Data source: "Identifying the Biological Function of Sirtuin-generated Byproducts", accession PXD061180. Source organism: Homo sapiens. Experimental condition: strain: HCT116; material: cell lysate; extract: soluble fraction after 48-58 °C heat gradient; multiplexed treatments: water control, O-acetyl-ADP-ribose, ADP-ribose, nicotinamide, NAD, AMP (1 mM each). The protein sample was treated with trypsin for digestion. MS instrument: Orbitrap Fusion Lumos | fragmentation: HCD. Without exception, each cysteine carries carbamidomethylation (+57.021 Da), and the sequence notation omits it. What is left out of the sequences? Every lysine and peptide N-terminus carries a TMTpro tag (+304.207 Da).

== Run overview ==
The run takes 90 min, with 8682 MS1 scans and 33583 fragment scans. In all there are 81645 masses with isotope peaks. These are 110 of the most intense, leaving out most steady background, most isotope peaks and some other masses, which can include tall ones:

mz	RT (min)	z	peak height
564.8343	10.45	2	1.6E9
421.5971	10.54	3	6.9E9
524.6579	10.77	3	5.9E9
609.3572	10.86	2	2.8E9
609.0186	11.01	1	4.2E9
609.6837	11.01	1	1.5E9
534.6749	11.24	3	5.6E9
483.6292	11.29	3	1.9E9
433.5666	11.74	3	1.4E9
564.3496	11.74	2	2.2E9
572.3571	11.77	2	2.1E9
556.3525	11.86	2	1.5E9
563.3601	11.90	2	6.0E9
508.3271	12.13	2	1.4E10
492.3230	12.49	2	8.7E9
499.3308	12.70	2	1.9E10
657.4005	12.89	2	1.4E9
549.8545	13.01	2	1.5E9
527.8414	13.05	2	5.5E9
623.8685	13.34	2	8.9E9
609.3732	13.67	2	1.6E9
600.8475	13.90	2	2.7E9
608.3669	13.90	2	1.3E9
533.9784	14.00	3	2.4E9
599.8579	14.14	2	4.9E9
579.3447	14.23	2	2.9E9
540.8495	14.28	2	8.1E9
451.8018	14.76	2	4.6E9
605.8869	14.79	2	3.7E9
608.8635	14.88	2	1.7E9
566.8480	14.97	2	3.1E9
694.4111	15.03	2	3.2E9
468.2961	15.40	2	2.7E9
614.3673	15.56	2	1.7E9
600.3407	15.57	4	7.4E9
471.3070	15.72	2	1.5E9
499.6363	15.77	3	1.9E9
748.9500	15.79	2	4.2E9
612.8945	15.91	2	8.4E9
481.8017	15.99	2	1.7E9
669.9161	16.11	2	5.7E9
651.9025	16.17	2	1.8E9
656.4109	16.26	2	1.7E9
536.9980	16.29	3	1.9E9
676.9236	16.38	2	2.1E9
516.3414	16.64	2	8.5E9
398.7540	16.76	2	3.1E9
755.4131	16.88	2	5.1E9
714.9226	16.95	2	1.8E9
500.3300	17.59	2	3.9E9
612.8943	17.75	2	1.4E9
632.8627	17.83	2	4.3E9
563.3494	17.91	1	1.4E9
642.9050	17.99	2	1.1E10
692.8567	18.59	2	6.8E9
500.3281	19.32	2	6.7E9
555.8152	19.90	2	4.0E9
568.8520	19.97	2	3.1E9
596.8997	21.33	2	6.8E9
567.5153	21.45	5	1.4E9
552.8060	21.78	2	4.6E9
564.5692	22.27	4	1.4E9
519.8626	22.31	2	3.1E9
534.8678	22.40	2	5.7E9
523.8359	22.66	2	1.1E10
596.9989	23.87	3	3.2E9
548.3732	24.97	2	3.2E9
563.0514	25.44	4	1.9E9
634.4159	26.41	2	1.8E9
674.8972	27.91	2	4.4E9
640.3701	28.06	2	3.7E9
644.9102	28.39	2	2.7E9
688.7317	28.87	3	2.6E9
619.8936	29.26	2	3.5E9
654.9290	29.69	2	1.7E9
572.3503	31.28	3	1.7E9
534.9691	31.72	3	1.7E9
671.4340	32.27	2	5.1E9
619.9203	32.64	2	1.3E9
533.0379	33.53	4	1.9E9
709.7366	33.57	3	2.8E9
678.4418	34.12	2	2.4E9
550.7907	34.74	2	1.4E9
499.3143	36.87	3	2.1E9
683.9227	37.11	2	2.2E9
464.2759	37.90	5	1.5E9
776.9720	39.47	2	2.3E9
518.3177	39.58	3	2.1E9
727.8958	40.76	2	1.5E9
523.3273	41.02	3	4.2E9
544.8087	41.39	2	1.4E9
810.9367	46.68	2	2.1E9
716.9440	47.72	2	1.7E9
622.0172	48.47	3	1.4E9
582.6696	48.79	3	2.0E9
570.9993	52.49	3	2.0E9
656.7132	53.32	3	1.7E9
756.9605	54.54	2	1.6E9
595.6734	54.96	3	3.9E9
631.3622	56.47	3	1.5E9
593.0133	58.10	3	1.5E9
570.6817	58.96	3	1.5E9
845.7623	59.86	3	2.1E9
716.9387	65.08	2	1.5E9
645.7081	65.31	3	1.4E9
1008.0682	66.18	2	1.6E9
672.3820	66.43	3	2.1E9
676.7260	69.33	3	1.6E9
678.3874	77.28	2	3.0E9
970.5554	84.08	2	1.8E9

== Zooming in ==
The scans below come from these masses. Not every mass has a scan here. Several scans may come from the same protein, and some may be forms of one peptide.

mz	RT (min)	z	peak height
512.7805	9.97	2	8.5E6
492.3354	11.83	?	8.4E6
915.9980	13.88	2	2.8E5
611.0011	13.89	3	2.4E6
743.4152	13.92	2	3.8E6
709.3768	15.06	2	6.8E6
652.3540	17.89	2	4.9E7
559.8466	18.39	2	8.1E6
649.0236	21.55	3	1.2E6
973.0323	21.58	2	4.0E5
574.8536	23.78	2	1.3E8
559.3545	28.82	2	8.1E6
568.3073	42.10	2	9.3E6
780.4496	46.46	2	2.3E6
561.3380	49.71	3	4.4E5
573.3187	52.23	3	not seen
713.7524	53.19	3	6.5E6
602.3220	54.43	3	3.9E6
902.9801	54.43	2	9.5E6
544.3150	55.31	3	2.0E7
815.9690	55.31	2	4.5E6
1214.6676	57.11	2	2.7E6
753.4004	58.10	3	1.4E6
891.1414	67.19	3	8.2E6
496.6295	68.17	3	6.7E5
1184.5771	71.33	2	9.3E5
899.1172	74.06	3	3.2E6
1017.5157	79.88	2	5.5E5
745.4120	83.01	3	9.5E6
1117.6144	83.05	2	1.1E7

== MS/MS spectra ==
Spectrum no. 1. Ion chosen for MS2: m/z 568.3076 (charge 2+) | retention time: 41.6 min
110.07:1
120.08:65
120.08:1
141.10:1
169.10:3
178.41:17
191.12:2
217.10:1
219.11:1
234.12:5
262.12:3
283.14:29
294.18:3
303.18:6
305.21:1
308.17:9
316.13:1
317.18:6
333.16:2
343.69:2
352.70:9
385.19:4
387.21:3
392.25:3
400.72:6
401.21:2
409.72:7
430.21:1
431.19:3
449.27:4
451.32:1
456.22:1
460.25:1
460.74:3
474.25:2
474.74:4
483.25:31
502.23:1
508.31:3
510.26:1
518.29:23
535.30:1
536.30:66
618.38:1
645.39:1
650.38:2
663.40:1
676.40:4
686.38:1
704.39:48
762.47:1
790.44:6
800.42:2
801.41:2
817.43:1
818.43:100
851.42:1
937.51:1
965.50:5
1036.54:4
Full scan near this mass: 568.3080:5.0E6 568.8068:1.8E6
What each peak is: no ion series assigned
First choice: none found

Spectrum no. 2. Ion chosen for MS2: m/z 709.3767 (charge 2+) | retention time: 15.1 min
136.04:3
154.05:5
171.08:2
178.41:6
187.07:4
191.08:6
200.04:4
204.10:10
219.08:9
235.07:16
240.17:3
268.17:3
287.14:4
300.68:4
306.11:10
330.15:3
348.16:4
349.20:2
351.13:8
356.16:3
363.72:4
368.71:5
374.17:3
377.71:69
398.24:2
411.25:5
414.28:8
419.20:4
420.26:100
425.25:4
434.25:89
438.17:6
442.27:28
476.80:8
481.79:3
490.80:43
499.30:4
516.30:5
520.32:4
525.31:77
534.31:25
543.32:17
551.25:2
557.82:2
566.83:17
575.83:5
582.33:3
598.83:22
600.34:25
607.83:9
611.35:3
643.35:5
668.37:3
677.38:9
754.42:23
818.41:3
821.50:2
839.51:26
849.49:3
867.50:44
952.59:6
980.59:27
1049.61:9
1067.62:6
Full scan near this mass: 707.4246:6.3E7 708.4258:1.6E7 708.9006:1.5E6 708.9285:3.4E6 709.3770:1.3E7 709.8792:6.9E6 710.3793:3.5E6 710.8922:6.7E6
What each peak is:
187.07 y(2)-NH3
191.08 internal M(+15.99)A-CO
204.10 y(2)
219.08 internal M(+15.99)A
235.07 internal SM(+15.99)
268.17 internal PGI
287.14 y(3)-CH4SO
306.11 internal SM(+15.99)A
330.15 internal LSM(+15.99)-H2O
348.16 internal LSM(+15.99)
351.13 y(3)
368.71 b(5)-H2O++
374.17 y(4)-CH4SO
377.71 b(5)++
414.28 a(1)
419.20 internal LSM(+15.99)A
425.25 b(6)-H2O++
434.25 b(6)++
438.17 y(4)
442.27 b(1)
481.79 b(7)-H2O++
490.80 b(7)++
525.31 b(2)-H2O
534.31 b(8)++
543.32 b(2)
551.25 y(5)
582.33 b(3)-H2O
598.83 b(9)-H2O++
600.34 b(3)
607.83 b(9)++
643.35 b(10)++
677.38 p-CH4SO++
754.42 b(5)
818.41 y(8)
839.51 a(6)
849.49 b(6)-H2O
867.50 b(6)
952.59 a(7)
980.59 b(7)
1049.61 b(8)-H2O
1067.62 b(8)
First choice: HTGPGILSM(+15.99)AN
Conf.: 0.70
Runners-up: HTGPGLLSM(+15.99)AN [0.25]
Mass alone cannot separate the I and L versions.
From: E3 SUMO-protein ligase RanBP2 (RANBP2, P49792) (or a close relative)

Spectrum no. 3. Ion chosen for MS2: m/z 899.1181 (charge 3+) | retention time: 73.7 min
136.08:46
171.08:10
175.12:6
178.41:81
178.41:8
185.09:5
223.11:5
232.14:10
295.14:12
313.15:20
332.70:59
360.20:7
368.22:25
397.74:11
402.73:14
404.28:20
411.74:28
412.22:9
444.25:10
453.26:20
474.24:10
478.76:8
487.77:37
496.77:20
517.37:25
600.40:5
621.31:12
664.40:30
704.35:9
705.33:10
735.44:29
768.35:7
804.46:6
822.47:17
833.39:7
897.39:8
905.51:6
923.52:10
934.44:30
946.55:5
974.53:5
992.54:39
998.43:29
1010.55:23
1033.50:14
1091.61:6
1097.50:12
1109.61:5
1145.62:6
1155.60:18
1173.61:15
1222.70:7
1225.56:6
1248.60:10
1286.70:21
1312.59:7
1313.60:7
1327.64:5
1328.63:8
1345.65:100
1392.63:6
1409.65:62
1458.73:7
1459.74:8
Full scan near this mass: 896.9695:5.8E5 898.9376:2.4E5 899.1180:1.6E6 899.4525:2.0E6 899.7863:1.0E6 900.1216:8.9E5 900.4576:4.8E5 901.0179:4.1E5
What each peak is:
136.08 Imm-Y
175.12 y(1)
185.09 internal PS
232.14 y(2)
295.14 internal PSQ-H2O
313.15 internal PSQ
360.20 y(3)
404.28 b(1)
412.22 internal PSQV
474.24 y(4)
517.37 b(2)
600.40 b(3)-CH4SO
621.31 y(5)
664.40 b(3)
704.35 y(6)-CH4SO
705.33 y(12)++
735.44 b(4)
768.35 y(6)
804.46 b(5)-H2O
822.47 b(5)
833.39 y(7)-CH4SO
897.39 y(7)
905.51 b(6)-H2O
923.52 b(6)
934.44 y(8)-CH4SO
946.55 b(7)-CH4SO
992.54 b(7)-H2O
998.43 y(8)
1010.55 b(7)
1033.50 y(9)-CH4SO
1097.50 y(9)
1109.61 b(8)-CH4SO
1145.62 a(8)
1155.60 b(8)-H2O
1173.61 b(8)
1222.70 b(9)-CH4SO
1225.56 y(10)
1248.60 y(11)-CH4SO
1286.70 b(9)
1312.59 y(11)
1313.60 y(11) isotope
1345.65 y(12)-CH4SO
1392.63 y(12)-NH3
1409.65 y(12)
1458.73 y(13)-CH4SO
1459.74 y(13)-CH4SO isotope
First choice: VLM(+15.99)ASTSYLPSQVTEM(+15.99)FNQGR
Conf.: 0.99
From: WD repeat domain phosphoinositide-interacting protein 2 (WIPI2, Q9Y4P8)

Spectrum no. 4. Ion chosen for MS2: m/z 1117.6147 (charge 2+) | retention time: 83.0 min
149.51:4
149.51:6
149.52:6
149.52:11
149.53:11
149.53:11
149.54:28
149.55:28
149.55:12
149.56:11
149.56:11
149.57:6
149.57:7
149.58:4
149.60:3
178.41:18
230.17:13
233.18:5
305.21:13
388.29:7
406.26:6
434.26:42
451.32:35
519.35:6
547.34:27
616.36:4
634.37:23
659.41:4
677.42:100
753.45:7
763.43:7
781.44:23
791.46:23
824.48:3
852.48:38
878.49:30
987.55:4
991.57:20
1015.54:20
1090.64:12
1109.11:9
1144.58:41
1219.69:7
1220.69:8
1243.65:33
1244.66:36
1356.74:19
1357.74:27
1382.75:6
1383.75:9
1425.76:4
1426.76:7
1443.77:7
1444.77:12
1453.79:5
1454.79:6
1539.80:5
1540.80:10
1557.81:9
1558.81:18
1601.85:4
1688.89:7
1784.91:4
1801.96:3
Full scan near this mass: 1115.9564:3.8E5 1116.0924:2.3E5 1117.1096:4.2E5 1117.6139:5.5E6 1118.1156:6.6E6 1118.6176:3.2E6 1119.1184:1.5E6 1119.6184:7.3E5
What each peak is:
305.21 whole tag
406.26 a(1)
434.26 b(1)
451.32 y(1)
519.35 a(2)
547.34 b(2)
616.36 b(3)-H2O
634.37 b(3)
659.41 y(3)-H2O
677.42 y(3)
753.45 a(4)
763.43 b(4)-H2O
781.44 b(4)
791.46 y(4)
824.48 a(5)
852.48 b(5)
878.49 y(5)
987.55 a(6)
991.57 y(6)
1015.54 b(6)
1090.64 y(7)
1109.11 p-NH3++
1144.58 b(7)
1219.69 y(8)
1220.69 y(8) isotope
1243.65 b(8)
1244.66 b(8) isotope
1356.74 b(9)
1357.74 b(9) isotope
1382.75 y(9)
1383.75 y(9) isotope
1425.76 b(10)-H2O
1426.76 b(10)-H2O isotope
1443.77 b(10)
1444.77 b(10) isotope
1453.79 y(10)
1454.79 y(10) isotope
1539.80 b(11)-H2O
1557.81 b(11)
First choice: EISFAYEVLSNPEK
Conf.: 0.99
From: DnaJ homolog subfamily A member 2 (DNAJA2, O60884)

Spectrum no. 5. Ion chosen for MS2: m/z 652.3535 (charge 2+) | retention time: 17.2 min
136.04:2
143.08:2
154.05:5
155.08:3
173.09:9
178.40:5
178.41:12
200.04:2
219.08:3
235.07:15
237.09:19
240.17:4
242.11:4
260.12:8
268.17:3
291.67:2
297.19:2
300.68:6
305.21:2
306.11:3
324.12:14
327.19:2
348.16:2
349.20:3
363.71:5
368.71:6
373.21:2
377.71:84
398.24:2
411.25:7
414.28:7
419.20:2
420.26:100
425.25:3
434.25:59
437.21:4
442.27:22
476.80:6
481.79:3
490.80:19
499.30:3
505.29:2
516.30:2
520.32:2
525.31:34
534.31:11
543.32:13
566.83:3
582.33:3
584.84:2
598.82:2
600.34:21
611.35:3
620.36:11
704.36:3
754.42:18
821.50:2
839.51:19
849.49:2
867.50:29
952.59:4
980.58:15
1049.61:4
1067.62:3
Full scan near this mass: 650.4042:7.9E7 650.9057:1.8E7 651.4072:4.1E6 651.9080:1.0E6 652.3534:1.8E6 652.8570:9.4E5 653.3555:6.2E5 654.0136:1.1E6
What each peak is:
155.08 internal GP
173.09 y(2)-CH4SO
219.08 y(2)-H2O
235.07 internal SM(+15.99)
237.09 y(2)
260.12 y(3)-CH4SO
268.17 internal PGI
305.21 whole tag
306.11 y(3)-H2O
324.12 y(3)
348.16 internal LSM(+15.99)
368.71 b(5)-H2O++
373.21 y(4)-CH4SO
377.71 b(5)++
414.28 a(1)
419.20 y(4)-H2O
425.25 b(6)-H2O++
434.25 b(6)++
437.21 y(4)
442.27 b(1)
481.79 b(7)-H2O++
490.80 b(7)++
525.31 b(2)-H2O
534.31 b(8)++
543.32 b(2)
582.33 b(3)-H2O
598.82 b(9)-H2O++
600.34 b(3)
620.36 p-CH4SO++
704.36 y(7)
754.42 b(5)
839.51 a(6)
849.49 b(6)-H2O
867.50 b(6)
952.59 a(7)
980.58 b(7)
1049.61 b(8)-H2O
1067.62 b(8)
First choice: HTGPGILSM(+15.99)A
Conf.: 0.70
Runners-up: HTGPGLLSM(+15.99)A [0.25]
Mass alone cannot separate the I and L versions.
From: E3 SUMO-protein ligase RanBP2 (RANBP2, P49792) (or a close relative)

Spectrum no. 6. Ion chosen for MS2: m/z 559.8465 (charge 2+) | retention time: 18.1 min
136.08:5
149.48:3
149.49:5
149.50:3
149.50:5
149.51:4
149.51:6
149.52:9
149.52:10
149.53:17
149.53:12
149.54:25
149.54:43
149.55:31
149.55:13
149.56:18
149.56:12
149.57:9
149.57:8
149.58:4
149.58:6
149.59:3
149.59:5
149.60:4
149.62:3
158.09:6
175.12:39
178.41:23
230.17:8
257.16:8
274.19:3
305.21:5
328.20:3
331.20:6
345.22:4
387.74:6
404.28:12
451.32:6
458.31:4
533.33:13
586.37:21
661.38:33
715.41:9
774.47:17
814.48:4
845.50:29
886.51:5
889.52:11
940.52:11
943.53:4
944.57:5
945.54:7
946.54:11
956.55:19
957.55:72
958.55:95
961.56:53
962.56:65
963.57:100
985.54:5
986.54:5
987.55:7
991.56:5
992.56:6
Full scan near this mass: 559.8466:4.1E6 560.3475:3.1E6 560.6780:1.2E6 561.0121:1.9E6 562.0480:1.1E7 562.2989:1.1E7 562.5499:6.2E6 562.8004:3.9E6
What each peak is:
158.09 y(1)-NH3
175.12 y(1)
257.16 y(2)-NH3
274.19 y(2)
305.21 whole tag
328.20 y(3)-NH3
345.22 y(3)
404.28 b(1)
458.31 y(4)
533.33 b(2)
586.37 y(5)
661.38 b(3)
715.41 y(6)
774.47 b(4)
845.50 b(5)
944.57 b(6)
First choice: VEQLAVR
Conf.: 0.99
From: E3 SUMO-protein ligase RanBP2 (RANBP2, P49792)

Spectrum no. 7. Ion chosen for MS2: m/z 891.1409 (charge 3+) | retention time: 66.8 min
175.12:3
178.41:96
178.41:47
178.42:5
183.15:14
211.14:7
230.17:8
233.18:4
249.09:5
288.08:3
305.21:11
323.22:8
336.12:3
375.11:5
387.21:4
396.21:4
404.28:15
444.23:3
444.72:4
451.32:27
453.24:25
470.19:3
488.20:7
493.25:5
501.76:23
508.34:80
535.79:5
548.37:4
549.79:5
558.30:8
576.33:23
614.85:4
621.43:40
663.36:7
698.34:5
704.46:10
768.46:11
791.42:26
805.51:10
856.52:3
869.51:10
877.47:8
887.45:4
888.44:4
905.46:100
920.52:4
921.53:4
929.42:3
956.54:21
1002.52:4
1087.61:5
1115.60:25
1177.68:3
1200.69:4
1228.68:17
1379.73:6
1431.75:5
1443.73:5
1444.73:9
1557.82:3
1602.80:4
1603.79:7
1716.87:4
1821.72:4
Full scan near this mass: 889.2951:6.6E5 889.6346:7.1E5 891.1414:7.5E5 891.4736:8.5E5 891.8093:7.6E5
What each peak is:
183.15 internal PL-CO
211.14 internal PL
249.09 internal TM(+15.99)
288.08 internal DGD
305.21 whole tag
336.12 internal STM(+15.99)
375.11 internal SDGD
404.28 b(1)
451.32 y(1)
508.34 y(2)
576.33 b(3)
621.43 y(3)
663.36 b(4)
704.46 y(4)-CH4SO
768.46 y(4)
791.42 b(5)
805.51 y(5)-CH4SO
869.51 y(5)
877.47 a(6)
887.45 b(6)-H2O
888.44 b(6)-NH3
905.46 b(6)
956.54 y(6)
1002.52 b(7)
1087.61 a(8)
1115.60 b(8)
1177.68 y(9)-CH4SO
1200.69 a(9)
1228.68 b(9)
1379.73 y(11)-CH4SO
1443.73 y(11)
1602.80 b(13)
1603.79 b(13) isotope
First choice: VGDSQNPLLSDGDLSTM(+15.99)IGK
Conf.: 0.99
From: Transcription initiation factor IIB (GTF2B, Q00403)

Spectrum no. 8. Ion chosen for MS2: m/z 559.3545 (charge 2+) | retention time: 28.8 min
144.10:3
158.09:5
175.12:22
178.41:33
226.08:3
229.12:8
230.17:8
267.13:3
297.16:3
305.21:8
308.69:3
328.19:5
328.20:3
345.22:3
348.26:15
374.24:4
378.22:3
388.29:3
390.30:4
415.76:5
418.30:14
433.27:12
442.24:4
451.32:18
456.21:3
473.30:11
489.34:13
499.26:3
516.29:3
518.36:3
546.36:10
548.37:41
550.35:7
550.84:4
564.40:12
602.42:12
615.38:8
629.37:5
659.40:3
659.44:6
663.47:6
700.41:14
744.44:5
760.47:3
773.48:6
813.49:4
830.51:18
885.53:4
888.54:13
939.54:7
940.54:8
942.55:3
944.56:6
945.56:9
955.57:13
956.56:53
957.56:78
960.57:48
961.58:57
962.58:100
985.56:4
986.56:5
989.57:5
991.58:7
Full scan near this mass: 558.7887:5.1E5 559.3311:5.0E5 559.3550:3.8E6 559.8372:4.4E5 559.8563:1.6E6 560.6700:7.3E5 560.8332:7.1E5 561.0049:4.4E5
What each peak is:
158.09 y(1)-NH3
175.12 y(1)
305.21 whole tag
328.20 y(3)-NH3
345.22 y(3)
390.30 a(1)
418.30 b(1)
442.24 y(4)-NH3
489.34 b(2)
499.26 y(5)-NH3
516.29 y(5)
550.35 p-H2O++
550.84 p-NH3++
602.42 b(3)
629.37 y(6)
659.44 b(4)
700.41 y(7)
773.48 b(5)
830.51 b(6)
First choice: LALGNGLR
Conf.: 0.50
Runners-up: LAIGNGIR [0.50]
Mass alone cannot separate the I and L versions.
From: Long-chain fatty acid transport protein 2 (SLC27A2, O14975) (or a close relative)

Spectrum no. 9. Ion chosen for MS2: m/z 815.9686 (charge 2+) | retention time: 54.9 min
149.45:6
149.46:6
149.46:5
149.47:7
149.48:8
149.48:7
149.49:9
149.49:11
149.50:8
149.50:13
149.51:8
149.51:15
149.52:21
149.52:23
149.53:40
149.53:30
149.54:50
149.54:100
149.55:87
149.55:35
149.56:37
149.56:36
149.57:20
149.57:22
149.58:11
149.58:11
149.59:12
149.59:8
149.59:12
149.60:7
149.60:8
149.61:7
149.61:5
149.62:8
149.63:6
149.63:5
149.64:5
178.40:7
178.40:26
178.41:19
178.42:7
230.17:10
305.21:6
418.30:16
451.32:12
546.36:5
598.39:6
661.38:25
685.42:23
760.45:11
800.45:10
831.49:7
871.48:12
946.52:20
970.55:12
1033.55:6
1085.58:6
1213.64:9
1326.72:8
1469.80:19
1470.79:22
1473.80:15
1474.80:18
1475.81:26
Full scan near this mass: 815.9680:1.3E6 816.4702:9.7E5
What each peak is:
305.21 whole tag
418.30 b(1)
451.32 y(1)
546.36 b(2)
598.39 y(2)
661.38 b(3)
685.42 y(3)
760.45 b(4)
800.45 y(4)
831.49 b(5)
871.48 y(5)
946.52 b(6)
970.55 y(6)
1033.55 b(7)
1085.58 y(7)
1213.64 y(8)
First choice: LQDVADSFK
Conf.: 0.99
From: E3 SUMO-protein ligase RanBP2 (RANBP2, P49792) (or a close relative)

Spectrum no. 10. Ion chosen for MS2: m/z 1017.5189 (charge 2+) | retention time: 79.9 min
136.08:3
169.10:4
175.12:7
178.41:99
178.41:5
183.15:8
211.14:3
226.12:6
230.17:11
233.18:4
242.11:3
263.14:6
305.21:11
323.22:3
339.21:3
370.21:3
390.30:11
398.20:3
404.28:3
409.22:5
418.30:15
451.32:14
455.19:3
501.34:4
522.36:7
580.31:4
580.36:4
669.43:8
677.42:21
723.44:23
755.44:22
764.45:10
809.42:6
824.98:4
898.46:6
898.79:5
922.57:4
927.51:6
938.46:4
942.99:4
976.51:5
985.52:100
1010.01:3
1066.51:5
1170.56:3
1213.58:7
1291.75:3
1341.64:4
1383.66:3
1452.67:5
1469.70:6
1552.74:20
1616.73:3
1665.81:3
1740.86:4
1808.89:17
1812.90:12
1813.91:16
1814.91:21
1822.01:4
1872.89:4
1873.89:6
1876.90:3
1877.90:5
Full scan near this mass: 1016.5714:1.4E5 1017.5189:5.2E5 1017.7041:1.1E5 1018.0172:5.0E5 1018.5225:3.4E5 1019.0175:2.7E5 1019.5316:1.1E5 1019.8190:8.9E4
What each peak is:
175.12 y(1)
305.21 whole tag
390.30 a(1)
409.22 y(3)
418.30 b(1)
501.34 b(2)-CH4SO
809.42 y(7)
938.46 y(8)
985.52 p-CH4SO++
1066.51 y(9)
1213.58 y(10)
1341.64 y(11)
1452.67 y(12)-NH3
1469.70 y(12)
1552.74 y(13)-CH4SO
1616.73 y(13)
First choice: IM(+15.99)QQFQELSAEFSR
Conf.: 0.90
From: Guanine nucleotide exchange protein SMCR8 (SMCR8, Q8TEV9)

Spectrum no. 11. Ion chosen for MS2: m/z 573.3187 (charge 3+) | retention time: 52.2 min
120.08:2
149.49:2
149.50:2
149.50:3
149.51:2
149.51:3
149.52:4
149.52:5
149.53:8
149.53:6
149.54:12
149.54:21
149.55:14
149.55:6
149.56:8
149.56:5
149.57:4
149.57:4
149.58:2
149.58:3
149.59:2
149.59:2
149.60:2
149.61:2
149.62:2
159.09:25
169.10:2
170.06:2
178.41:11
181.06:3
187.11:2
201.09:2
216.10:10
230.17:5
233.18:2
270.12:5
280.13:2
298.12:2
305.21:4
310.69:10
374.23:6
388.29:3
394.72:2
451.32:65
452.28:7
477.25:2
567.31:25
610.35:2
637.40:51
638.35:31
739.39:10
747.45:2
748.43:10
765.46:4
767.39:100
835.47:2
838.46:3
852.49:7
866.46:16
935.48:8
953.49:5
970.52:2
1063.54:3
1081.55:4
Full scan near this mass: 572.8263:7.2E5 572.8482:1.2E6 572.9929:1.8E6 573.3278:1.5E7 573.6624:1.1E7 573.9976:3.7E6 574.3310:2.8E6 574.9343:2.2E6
What each peak is:
120.08 Imm-F
159.09 Imm-W
169.10 internal VS-H2O
187.11 internal VS
201.09 internal AE
216.10 internal SQ
305.21 whole tag
310.69 y(2)-NH3++
451.32 y(1)
452.28 b(1)
567.31 b(2)
610.35 a(3)
637.40 y(2)
638.35 b(3)
739.39 a(4)
747.45 y(3)-H2O
748.43 y(3)-NH3
765.46 y(3)
767.39 b(4)
835.47 y(4)-NH3
838.46 a(5)
852.49 y(4)
866.46 b(5)
935.48 b(6)-H2O
953.49 b(6)
1063.54 b(7)-H2O
1081.55 b(7)
First choice: FDAEVSQWK
Conf.: 0.99
From: E3 SUMO-protein ligase RanBP2 (RANBP2, P49792) (or a close relative)

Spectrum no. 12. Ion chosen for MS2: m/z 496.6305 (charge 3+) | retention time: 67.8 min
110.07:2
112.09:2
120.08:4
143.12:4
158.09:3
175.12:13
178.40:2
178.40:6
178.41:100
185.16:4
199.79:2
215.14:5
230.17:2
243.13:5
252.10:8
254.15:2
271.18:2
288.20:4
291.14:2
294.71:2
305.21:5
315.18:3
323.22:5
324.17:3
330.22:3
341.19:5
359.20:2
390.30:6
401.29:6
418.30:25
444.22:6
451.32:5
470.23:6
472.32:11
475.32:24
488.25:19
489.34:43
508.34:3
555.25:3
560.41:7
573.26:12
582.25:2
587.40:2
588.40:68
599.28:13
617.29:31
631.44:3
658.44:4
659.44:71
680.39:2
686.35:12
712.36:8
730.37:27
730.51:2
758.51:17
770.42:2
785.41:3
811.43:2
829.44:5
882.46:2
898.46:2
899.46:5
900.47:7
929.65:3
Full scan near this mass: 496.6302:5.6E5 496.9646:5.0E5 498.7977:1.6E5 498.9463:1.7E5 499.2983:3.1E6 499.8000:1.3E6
What each peak is:
112.09 Imm-R-NH3
158.09 y(1)-NH3
175.12 y(1)
215.14 internal LE-CO
243.13 internal LE
305.21 whole tag
341.19 y(3)-H2O
359.20 y(3)
390.30 a(1)
418.30 b(1)
470.23 y(4)-H2O
488.25 y(4)
489.34 b(2)
560.41 a(3)
588.40 b(3)
599.28 y(5)-H2O
617.29 y(5)
631.44 a(4)
659.44 b(4)
712.36 y(6)-H2O
730.37 y(6)
730.51 a(5)
758.51 b(5)
811.43 y(7)-H2O
829.44 y(7)
882.46 y(8)-H2O
900.47 y(8)
First choice: IAVAVLEET(-18.01)TR
Conf.: 0.45
Runners-up: IAVAVLEETT(-18.01)R [0.45]
Too few site-determining ions to place the modification firmly.
From: E3 SUMO-protein ligase RanBP2 (RANBP2, P49792) (or a close relative)

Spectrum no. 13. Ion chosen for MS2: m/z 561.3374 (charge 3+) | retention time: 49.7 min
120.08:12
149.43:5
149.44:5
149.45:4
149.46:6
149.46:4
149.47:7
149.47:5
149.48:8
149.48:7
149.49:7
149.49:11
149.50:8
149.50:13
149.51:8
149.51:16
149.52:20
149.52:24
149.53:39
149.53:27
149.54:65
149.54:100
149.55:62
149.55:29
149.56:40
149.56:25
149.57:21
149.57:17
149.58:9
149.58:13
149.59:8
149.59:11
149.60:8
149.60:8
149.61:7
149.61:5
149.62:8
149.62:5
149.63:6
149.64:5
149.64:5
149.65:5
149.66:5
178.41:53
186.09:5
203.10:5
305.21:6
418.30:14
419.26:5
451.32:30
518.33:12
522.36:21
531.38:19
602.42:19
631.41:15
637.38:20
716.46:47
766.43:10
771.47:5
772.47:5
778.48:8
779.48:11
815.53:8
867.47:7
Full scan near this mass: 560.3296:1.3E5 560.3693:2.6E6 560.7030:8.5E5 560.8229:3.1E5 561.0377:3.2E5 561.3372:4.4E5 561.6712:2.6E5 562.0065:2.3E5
What each peak is:
305.21 whole tag
418.30 b(1)
451.32 y(1)
522.36 y(2)
531.38 b(2)
602.42 b(3)
637.38 y(3)
716.46 b(4)
766.43 y(4)
815.53 b(5)
867.47 y(5)
First choice: ILANVTEDAK
Conf.: 0.99
From: E3 ubiquitin-protein ligase RNF213 (RNF213, Q63HN8)

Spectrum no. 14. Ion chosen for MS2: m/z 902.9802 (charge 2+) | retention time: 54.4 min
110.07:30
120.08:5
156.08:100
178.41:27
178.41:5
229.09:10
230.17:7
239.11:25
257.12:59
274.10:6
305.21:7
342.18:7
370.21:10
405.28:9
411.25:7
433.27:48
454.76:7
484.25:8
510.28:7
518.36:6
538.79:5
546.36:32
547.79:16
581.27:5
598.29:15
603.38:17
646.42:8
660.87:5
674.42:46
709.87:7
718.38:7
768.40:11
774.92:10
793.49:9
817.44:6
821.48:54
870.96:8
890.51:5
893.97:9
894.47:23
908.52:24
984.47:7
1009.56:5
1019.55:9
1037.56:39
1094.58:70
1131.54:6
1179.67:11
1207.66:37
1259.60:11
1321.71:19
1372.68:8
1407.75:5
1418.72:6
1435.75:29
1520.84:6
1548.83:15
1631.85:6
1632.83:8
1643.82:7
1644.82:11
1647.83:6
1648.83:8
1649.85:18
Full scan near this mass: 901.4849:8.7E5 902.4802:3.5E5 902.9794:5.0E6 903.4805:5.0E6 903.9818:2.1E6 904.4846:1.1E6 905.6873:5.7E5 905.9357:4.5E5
What each peak is:
110.07 Imm-H
120.08 Imm-F
156.08 y(1)
229.09 internal NN
239.11 y(2)-H2O
257.12 y(2)
274.10 internal SEG
305.21 whole tag
342.18 internal INN
370.21 y(3)
405.28 a(1)
433.27 b(1)
484.25 y(4)
518.36 a(2)
546.36 b(2)
581.27 y(5)-NH3
598.29 y(5)
603.38 b(3)
646.42 a(4)
674.42 b(4)
768.40 y(7)
793.49 a(5)
821.48 b(5)
890.51 b(6)-H2O
893.97 p-H2O++
894.47 p-NH3++
908.52 b(6)
984.47 y(9)
1009.56 a(7)
1019.55 b(7)-H2O
1037.56 b(7)
1094.58 b(8)
1131.54 y(10)
1179.67 a(9)
1207.66 b(9)
1259.60 y(12)
1321.71 b(10)
1372.68 y(13)
1407.75 a(11)
1418.72 b(11)-NH3
1435.75 b(11)
1520.84 a(12)
1548.83 b(12)
First choice: QIGAFSEGINNLTH
Conf.: 0.99
From: Liprin-beta-1 (PPFIBP1, Q86W92)

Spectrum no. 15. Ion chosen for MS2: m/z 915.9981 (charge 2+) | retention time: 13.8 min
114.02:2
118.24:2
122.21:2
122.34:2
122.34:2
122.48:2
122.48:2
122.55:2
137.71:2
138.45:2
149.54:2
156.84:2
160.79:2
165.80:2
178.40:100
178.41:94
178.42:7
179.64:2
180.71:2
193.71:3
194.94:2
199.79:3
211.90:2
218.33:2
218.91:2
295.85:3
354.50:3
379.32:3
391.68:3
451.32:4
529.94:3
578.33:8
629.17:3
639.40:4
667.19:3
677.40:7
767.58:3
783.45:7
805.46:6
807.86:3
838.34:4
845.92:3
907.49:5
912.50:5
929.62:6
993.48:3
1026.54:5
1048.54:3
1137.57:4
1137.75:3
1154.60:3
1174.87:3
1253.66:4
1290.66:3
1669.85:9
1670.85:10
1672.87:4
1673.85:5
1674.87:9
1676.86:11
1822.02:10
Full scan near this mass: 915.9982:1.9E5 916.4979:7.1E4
What each peak is:
451.32 y(1)
578.33 b(2)
639.40 y(3)
677.40 b(3)
783.45 y(5)
805.46 b(4)
907.49 p-NH3++
912.50 y(6)
1026.54 y(7)
1048.54 b(6)
1137.57 y(8)-NH3
1154.60 y(8)
1253.66 y(9)
First choice: CLVQNEGSSTK
Conf.: 0.99
From: E3 SUMO-protein ligase RanBP2 (RANBP2, P49792)

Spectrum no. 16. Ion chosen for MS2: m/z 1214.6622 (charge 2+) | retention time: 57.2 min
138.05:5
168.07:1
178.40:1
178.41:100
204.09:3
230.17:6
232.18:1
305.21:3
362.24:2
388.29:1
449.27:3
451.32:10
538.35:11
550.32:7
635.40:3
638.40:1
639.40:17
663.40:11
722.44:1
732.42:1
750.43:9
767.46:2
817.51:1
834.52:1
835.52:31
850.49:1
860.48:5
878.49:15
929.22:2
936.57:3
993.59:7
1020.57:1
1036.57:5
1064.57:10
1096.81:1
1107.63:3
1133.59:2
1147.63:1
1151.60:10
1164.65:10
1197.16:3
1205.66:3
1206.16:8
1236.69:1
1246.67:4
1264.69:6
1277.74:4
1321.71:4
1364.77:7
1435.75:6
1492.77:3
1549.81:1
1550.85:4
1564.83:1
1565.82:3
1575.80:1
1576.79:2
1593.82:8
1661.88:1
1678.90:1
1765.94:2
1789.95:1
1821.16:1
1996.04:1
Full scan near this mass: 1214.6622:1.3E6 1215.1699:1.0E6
What each peak is:
305.21 whole tag
362.24 b(1)
449.27 b(2)
451.32 y(1)
538.35 y(2)
550.32 b(3)
635.40 a(4)
639.40 y(3)
663.40 b(4)
722.44 a(5)
732.42 b(5)-H2O
750.43 b(5)
817.51 y(5)-H2O
835.52 y(5)
850.49 a(6)
860.48 b(6)-H2O
878.49 b(6)
936.57 y(6)
993.59 y(7)
1036.57 a(7)
1064.57 b(7)
1107.63 y(8)
1133.59 b(8)-H2O
1147.63 y(9)-NH3
1151.60 b(8)
1164.65 y(9)
1205.66 p-H2O++
1206.16 p-NH3++
1236.69 a(9)
1246.67 b(9)-H2O
1264.69 b(9)
1277.74 y(10)
1321.71 b(10)
1364.77 y(11)
1435.75 b(11)
1492.77 b(12)
1550.85 y(12)
1565.82 a(13)
1575.80 b(13)-H2O
1576.79 b(13)-NH3
1593.82 b(13)
1661.88 y(13)-NH3
1678.90 y(13)
1765.94 y(14)
1789.95 b(15)
First choice: GSTLSQWSLGNGTPVTSK
Conf.: 0.90
From: Endoplasmic reticulum metallopeptidase 1 (ERMP1, Q7Z2K6)

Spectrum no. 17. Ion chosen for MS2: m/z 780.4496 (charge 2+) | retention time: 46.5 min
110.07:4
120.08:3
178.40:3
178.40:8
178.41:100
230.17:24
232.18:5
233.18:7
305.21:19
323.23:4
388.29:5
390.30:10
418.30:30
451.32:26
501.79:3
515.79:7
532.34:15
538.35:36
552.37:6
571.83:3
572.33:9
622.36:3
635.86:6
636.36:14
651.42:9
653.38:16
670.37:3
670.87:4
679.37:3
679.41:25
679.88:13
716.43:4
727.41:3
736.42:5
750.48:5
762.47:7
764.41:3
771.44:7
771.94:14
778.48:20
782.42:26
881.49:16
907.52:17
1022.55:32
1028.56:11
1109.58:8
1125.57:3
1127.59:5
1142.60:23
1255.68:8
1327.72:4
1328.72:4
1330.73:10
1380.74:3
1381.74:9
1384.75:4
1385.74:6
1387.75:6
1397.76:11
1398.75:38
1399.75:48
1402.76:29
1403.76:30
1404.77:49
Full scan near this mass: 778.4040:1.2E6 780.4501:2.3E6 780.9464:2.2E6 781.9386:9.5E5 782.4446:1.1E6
What each peak is:
120.08 Imm-F
305.21 whole tag
390.30 a(1)
418.30 b(1)
451.32 y(1)
532.34 b(2)
538.35 y(2)
651.42 a(3)
653.38 y(3)
679.41 b(3)
750.48 a(4)
764.41 y(4)-H2O
771.44 p-H2O++
771.94 p-NH3++
778.48 b(4)
782.42 y(4)
881.49 y(5)
907.52 b(5)
1022.55 b(6)
1028.56 y(6)
1109.58 b(7)
1125.57 y(7)-NH3
1142.60 y(7)
First choice: LNFVEDSK
Conf.: 0.99
From: Guanine nucleotide exchange protein SMCR8 (SMCR8, Q8TEV9)

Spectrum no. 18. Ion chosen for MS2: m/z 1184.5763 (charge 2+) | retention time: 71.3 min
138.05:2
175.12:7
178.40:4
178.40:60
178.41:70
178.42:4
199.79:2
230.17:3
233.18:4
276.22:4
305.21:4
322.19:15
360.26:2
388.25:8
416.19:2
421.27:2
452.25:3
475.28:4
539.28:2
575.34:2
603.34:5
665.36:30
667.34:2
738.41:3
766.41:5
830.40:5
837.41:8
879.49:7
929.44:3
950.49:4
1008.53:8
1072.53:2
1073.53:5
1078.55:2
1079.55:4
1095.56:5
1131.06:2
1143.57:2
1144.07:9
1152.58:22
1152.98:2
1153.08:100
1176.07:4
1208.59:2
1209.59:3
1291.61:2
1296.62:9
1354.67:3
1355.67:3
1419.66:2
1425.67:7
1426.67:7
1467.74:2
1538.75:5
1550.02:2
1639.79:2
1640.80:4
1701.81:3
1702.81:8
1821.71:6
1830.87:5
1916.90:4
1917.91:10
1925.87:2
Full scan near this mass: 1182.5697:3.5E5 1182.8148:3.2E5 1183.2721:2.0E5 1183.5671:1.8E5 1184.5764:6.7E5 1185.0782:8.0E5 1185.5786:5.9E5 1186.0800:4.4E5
What each peak is:
175.12 y(1)
305.21 whole tag
322.19 y(2)
452.25 b(1)
475.28 b(2)-CH4SO
539.28 b(2)
603.34 b(3)-CH4SO
665.36 y(5)
667.34 b(3)
766.41 b(4)-CH4SO
830.40 b(4)
837.41 y(7)
879.49 b(5)-CH4SO
950.49 y(8)
1008.53 b(6)-CH4SO
1072.53 b(6)
1078.55 y(9)
1095.56 b(7)-CH4SO
1152.58 p-CH4SO++
1176.07 p-NH3++
1209.59 y(10)
1296.62 y(11)
1354.67 b(9)-CH4SO
1355.67 b(9)-CH4SO isotope
1425.67 y(12)
1426.67 y(12) isotope
1467.74 b(10)-CH4SO
1538.75 y(13)
1639.79 b(12)-CH4SO
1640.80 b(12)-CH4SO isotope
1701.81 y(14)
1916.90 y(16)
1917.91 b(14)
First choice: M(+15.99)SQYLESMQIGDTIEFR
Conf.: 0.99
From: NADH-cytochrome b5 reductase 3 (CYB5R3, P00387)

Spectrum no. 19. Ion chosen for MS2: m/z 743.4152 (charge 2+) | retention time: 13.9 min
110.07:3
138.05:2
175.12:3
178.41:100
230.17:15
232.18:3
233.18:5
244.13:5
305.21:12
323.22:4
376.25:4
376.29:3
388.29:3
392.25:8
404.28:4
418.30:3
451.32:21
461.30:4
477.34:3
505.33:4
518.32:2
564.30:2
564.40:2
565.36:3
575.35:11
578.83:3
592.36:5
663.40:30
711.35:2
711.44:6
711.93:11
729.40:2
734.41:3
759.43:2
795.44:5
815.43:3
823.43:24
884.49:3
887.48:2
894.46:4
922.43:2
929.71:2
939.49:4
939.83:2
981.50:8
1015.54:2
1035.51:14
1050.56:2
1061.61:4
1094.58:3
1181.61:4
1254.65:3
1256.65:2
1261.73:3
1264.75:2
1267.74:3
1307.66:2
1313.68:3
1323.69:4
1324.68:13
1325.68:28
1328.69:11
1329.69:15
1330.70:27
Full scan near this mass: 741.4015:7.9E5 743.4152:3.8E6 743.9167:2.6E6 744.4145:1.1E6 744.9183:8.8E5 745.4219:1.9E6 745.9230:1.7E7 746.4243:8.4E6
What each peak is:
305.21 whole tag
392.25 b(1)
451.32 y(1)
477.34 a(2)
505.33 b(2)
592.36 b(3)
663.40 b(4)
734.41 p-H2O++
795.44 a(5)
823.43 b(5)
894.46 y(5)
981.50 y(6)
1035.51 b(7)
1094.58 y(7)
First choice: SLSACPDK
Conf.: 0.99
From: Leucine-rich repeat and WD repeat-containing protein 1 (LRWD1, Q9UFC0)

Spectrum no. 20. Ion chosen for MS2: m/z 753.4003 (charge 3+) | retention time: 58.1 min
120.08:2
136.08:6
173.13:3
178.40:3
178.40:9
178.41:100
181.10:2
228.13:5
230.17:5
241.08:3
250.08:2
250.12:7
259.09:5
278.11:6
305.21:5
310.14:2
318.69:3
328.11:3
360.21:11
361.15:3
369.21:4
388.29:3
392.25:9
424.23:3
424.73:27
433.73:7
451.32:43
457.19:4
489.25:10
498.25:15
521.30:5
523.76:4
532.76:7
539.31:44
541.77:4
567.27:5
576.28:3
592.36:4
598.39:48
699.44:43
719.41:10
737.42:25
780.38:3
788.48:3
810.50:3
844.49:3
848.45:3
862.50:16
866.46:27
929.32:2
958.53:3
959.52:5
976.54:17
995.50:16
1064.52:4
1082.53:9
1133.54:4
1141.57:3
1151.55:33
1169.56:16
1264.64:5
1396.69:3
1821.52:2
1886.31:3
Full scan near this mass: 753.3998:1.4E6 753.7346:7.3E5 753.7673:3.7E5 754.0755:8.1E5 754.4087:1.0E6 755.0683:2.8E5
What each peak is:
120.08 Imm-F
136.08 Imm-Y
228.13 internal IN
241.08 internal EE-H2O
250.12 internal NY-CO
259.09 internal EE
278.11 internal NY
305.21 whole tag
392.25 b(1)
451.32 y(1)
457.19 internal PTEE
521.30 b(2)-H2O
539.31 b(2)
598.39 y(2)
699.44 y(3)
719.41 b(4)-H2O
737.42 b(4)
844.49 y(4)-H2O
848.45 b(5)-H2O
862.50 y(4)
866.46 b(5)
958.53 y(5)-H2O
959.52 y(5)-NH3
976.54 y(5)
995.50 b(6)
1064.52 b(7)-H2O
1082.53 b(7)
1141.57 a(8)
1151.55 b(8)-H2O
1169.56 b(8)
1264.64 b(9)-H2O
1396.69 b(10)
First choice: SFPTEESSINYTFK
Conf.: 0.99
From: E3 SUMO-protein ligase RanBP2 (RANBP2, P49792) (or a close relative)

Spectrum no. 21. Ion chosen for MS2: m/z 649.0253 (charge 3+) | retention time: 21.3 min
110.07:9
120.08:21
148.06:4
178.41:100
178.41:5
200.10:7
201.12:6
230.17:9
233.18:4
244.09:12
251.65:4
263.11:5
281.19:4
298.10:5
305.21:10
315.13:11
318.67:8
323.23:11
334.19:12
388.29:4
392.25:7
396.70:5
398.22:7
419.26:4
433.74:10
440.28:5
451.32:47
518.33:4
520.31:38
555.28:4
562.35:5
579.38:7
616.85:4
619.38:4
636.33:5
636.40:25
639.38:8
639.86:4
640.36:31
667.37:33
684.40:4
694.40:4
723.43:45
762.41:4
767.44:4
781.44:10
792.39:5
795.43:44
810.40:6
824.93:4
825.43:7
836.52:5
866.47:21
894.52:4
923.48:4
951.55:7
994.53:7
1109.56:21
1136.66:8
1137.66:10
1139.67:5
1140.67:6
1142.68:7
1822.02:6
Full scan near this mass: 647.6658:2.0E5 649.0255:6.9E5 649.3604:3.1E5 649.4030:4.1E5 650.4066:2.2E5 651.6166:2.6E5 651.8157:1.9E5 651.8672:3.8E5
What each peak is:
120.08 Imm-F
200.10 internal QA
201.12 internal IS
244.09 internal QD
305.21 whole tag
315.13 internal AQD
451.32 y(1)
520.31 b(3)
562.35 y(2)-NH3
579.38 y(2)
619.38 y(3)-NH3
636.40 y(3)
639.38 a(4)
667.37 b(4)
723.43 y(4)
767.44 a(5)
795.43 b(5)
836.52 y(5)
866.47 b(6)
951.55 y(6)
994.53 b(7)
1109.56 b(8)
First choice: GTGFQAQDISGQK
Conf.: 0.98
From: E3 SUMO-protein ligase RanBP2 (RANBP2, P49792)

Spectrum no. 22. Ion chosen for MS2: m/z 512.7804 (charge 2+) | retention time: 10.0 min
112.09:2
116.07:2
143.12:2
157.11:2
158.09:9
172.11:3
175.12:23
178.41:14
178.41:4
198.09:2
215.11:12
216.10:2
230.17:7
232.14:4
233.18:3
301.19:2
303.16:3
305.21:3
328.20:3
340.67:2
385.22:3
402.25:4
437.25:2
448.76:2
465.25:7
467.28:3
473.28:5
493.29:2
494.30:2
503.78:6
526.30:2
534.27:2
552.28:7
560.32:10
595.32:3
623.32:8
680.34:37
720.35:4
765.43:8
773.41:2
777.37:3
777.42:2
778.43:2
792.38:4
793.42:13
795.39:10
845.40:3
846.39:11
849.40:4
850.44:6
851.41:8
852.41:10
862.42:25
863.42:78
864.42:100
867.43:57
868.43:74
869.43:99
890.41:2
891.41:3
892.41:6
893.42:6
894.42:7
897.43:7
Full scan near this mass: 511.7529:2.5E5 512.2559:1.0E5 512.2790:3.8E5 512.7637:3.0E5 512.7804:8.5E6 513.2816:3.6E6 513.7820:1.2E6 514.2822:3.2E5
What each peak is:
112.09 Imm-R-NH3
157.11 y(1)-H2O
158.09 y(1)-NH3
175.12 y(1)
198.09 internal SAG-H2O
215.11 y(2)-NH3
216.10 internal SAG
232.14 y(2)
305.21 whole tag
328.20 y(3)-NH3
385.22 y(4)-NH3
402.25 y(4)
437.25 a(1)
465.25 b(1)
473.28 y(5)
503.78 p-H2O++
534.27 b(2)-H2O
552.28 b(2)
560.32 y(6)
595.32 a(3)
623.32 b(3)
680.34 b(4)
765.43 a(5)
793.42 b(5)
850.44 b(6)
First choice: CSAGIGR
Conf.: 0.99
From: Tyrosine-protein phosphatase non-receptor type 11 (PTPN11, Q06124) (or a close relative)

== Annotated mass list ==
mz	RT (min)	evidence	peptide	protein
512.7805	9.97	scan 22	CSAGIGR	PTPN11 (or a close relative)
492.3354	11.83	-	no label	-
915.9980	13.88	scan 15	CLVQNEGSSTK	RANBP2
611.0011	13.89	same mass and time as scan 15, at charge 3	CLVQNEGSSTK	RANBP2
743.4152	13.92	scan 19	SLSACPDK	LRWD1
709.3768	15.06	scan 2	HTGPGILSM(+15.99)AN (I or L uncertain)	RANBP2 (or a close relative)
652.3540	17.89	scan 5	HTGPGILSM(+15.99)A (I or L uncertain)	RANBP2 (or a close relative)
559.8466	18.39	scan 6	VEQLAVR	RANBP2
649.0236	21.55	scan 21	GTGFQAQDISGQK	RANBP2
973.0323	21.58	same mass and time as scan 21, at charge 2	GTGFQAQDISGQK	RANBP2
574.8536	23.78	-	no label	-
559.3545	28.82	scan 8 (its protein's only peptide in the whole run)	LALGNGLR (I or L uncertain)	SLC27A2 (or a close relative) (rests on one peptide)
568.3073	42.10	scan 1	no label	-
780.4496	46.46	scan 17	LNFVEDSK	SMCR8
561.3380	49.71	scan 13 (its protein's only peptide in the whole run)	ILANVTEDAK	RNF213 (rests on one peptide)
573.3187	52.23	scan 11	FDAEVSQWK	RANBP2 (or a close relative)
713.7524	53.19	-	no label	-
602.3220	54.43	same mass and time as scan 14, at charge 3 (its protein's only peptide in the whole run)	QIGAFSEGINNLTH	PPFIBP1 (rests on one peptide)
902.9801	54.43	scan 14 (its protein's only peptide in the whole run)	QIGAFSEGINNLTH	PPFIBP1 (rests on one peptide)
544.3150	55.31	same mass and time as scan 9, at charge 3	LQDVADSFK	RANBP2 (or a close relative)
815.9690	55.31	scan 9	LQDVADSFK	RANBP2 (or a close relative)
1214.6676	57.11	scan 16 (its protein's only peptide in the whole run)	GSTLSQWSLGNGTPVTSK	ERMP1 (rests on one peptide)
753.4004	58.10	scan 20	SFPTEESSINYTFK	RANBP2 (or a close relative)
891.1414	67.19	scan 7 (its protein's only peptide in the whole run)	VGDSQNPLLSDGDLSTM(+15.99)IGK	GTF2B (rests on one peptide)
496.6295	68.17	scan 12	IAVAVLEET(-18.01)TR (site uncertain)	RANBP2 (or a close relative)
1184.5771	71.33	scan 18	M(+15.99)SQYLESMQIGDTIEFR	CYB5R3
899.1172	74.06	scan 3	VLM(+15.99)ASTSYLPSQVTEM(+15.99)FNQGR	WIPI2
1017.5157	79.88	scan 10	IM(+15.99)QQFQELSAEFSR	SMCR8
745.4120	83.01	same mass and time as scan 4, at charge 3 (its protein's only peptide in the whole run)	EISFAYEVLSNPEK	DNAJA2 (rests on one peptide)
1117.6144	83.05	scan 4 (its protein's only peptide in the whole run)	EISFAYEVLSNPEK	DNAJA2 (rests on one peptide)

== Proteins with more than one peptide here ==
- Scans 2, 5, 6, 9, 11, 12, 15, 20 and 21: 9 peptides of E3 SUMO-protein ligase RanBP2 (RANBP2, P49792). These scans cover residues 1488-1498, 1919-1931, 2045-2053, 2425-2433, 2467-2477, 2599-2612, 3017-3023 and 3152-3162 of its 3224 residues. 6 of the peptides could also come from a close relative.
- Scans 10 and 17: 2 peptides of Guanine nucleotide exchange protein SMCR8 (SMCR8, Q8TEV9). These scans cover residues 115-122 and 165-178 of its 937 residues.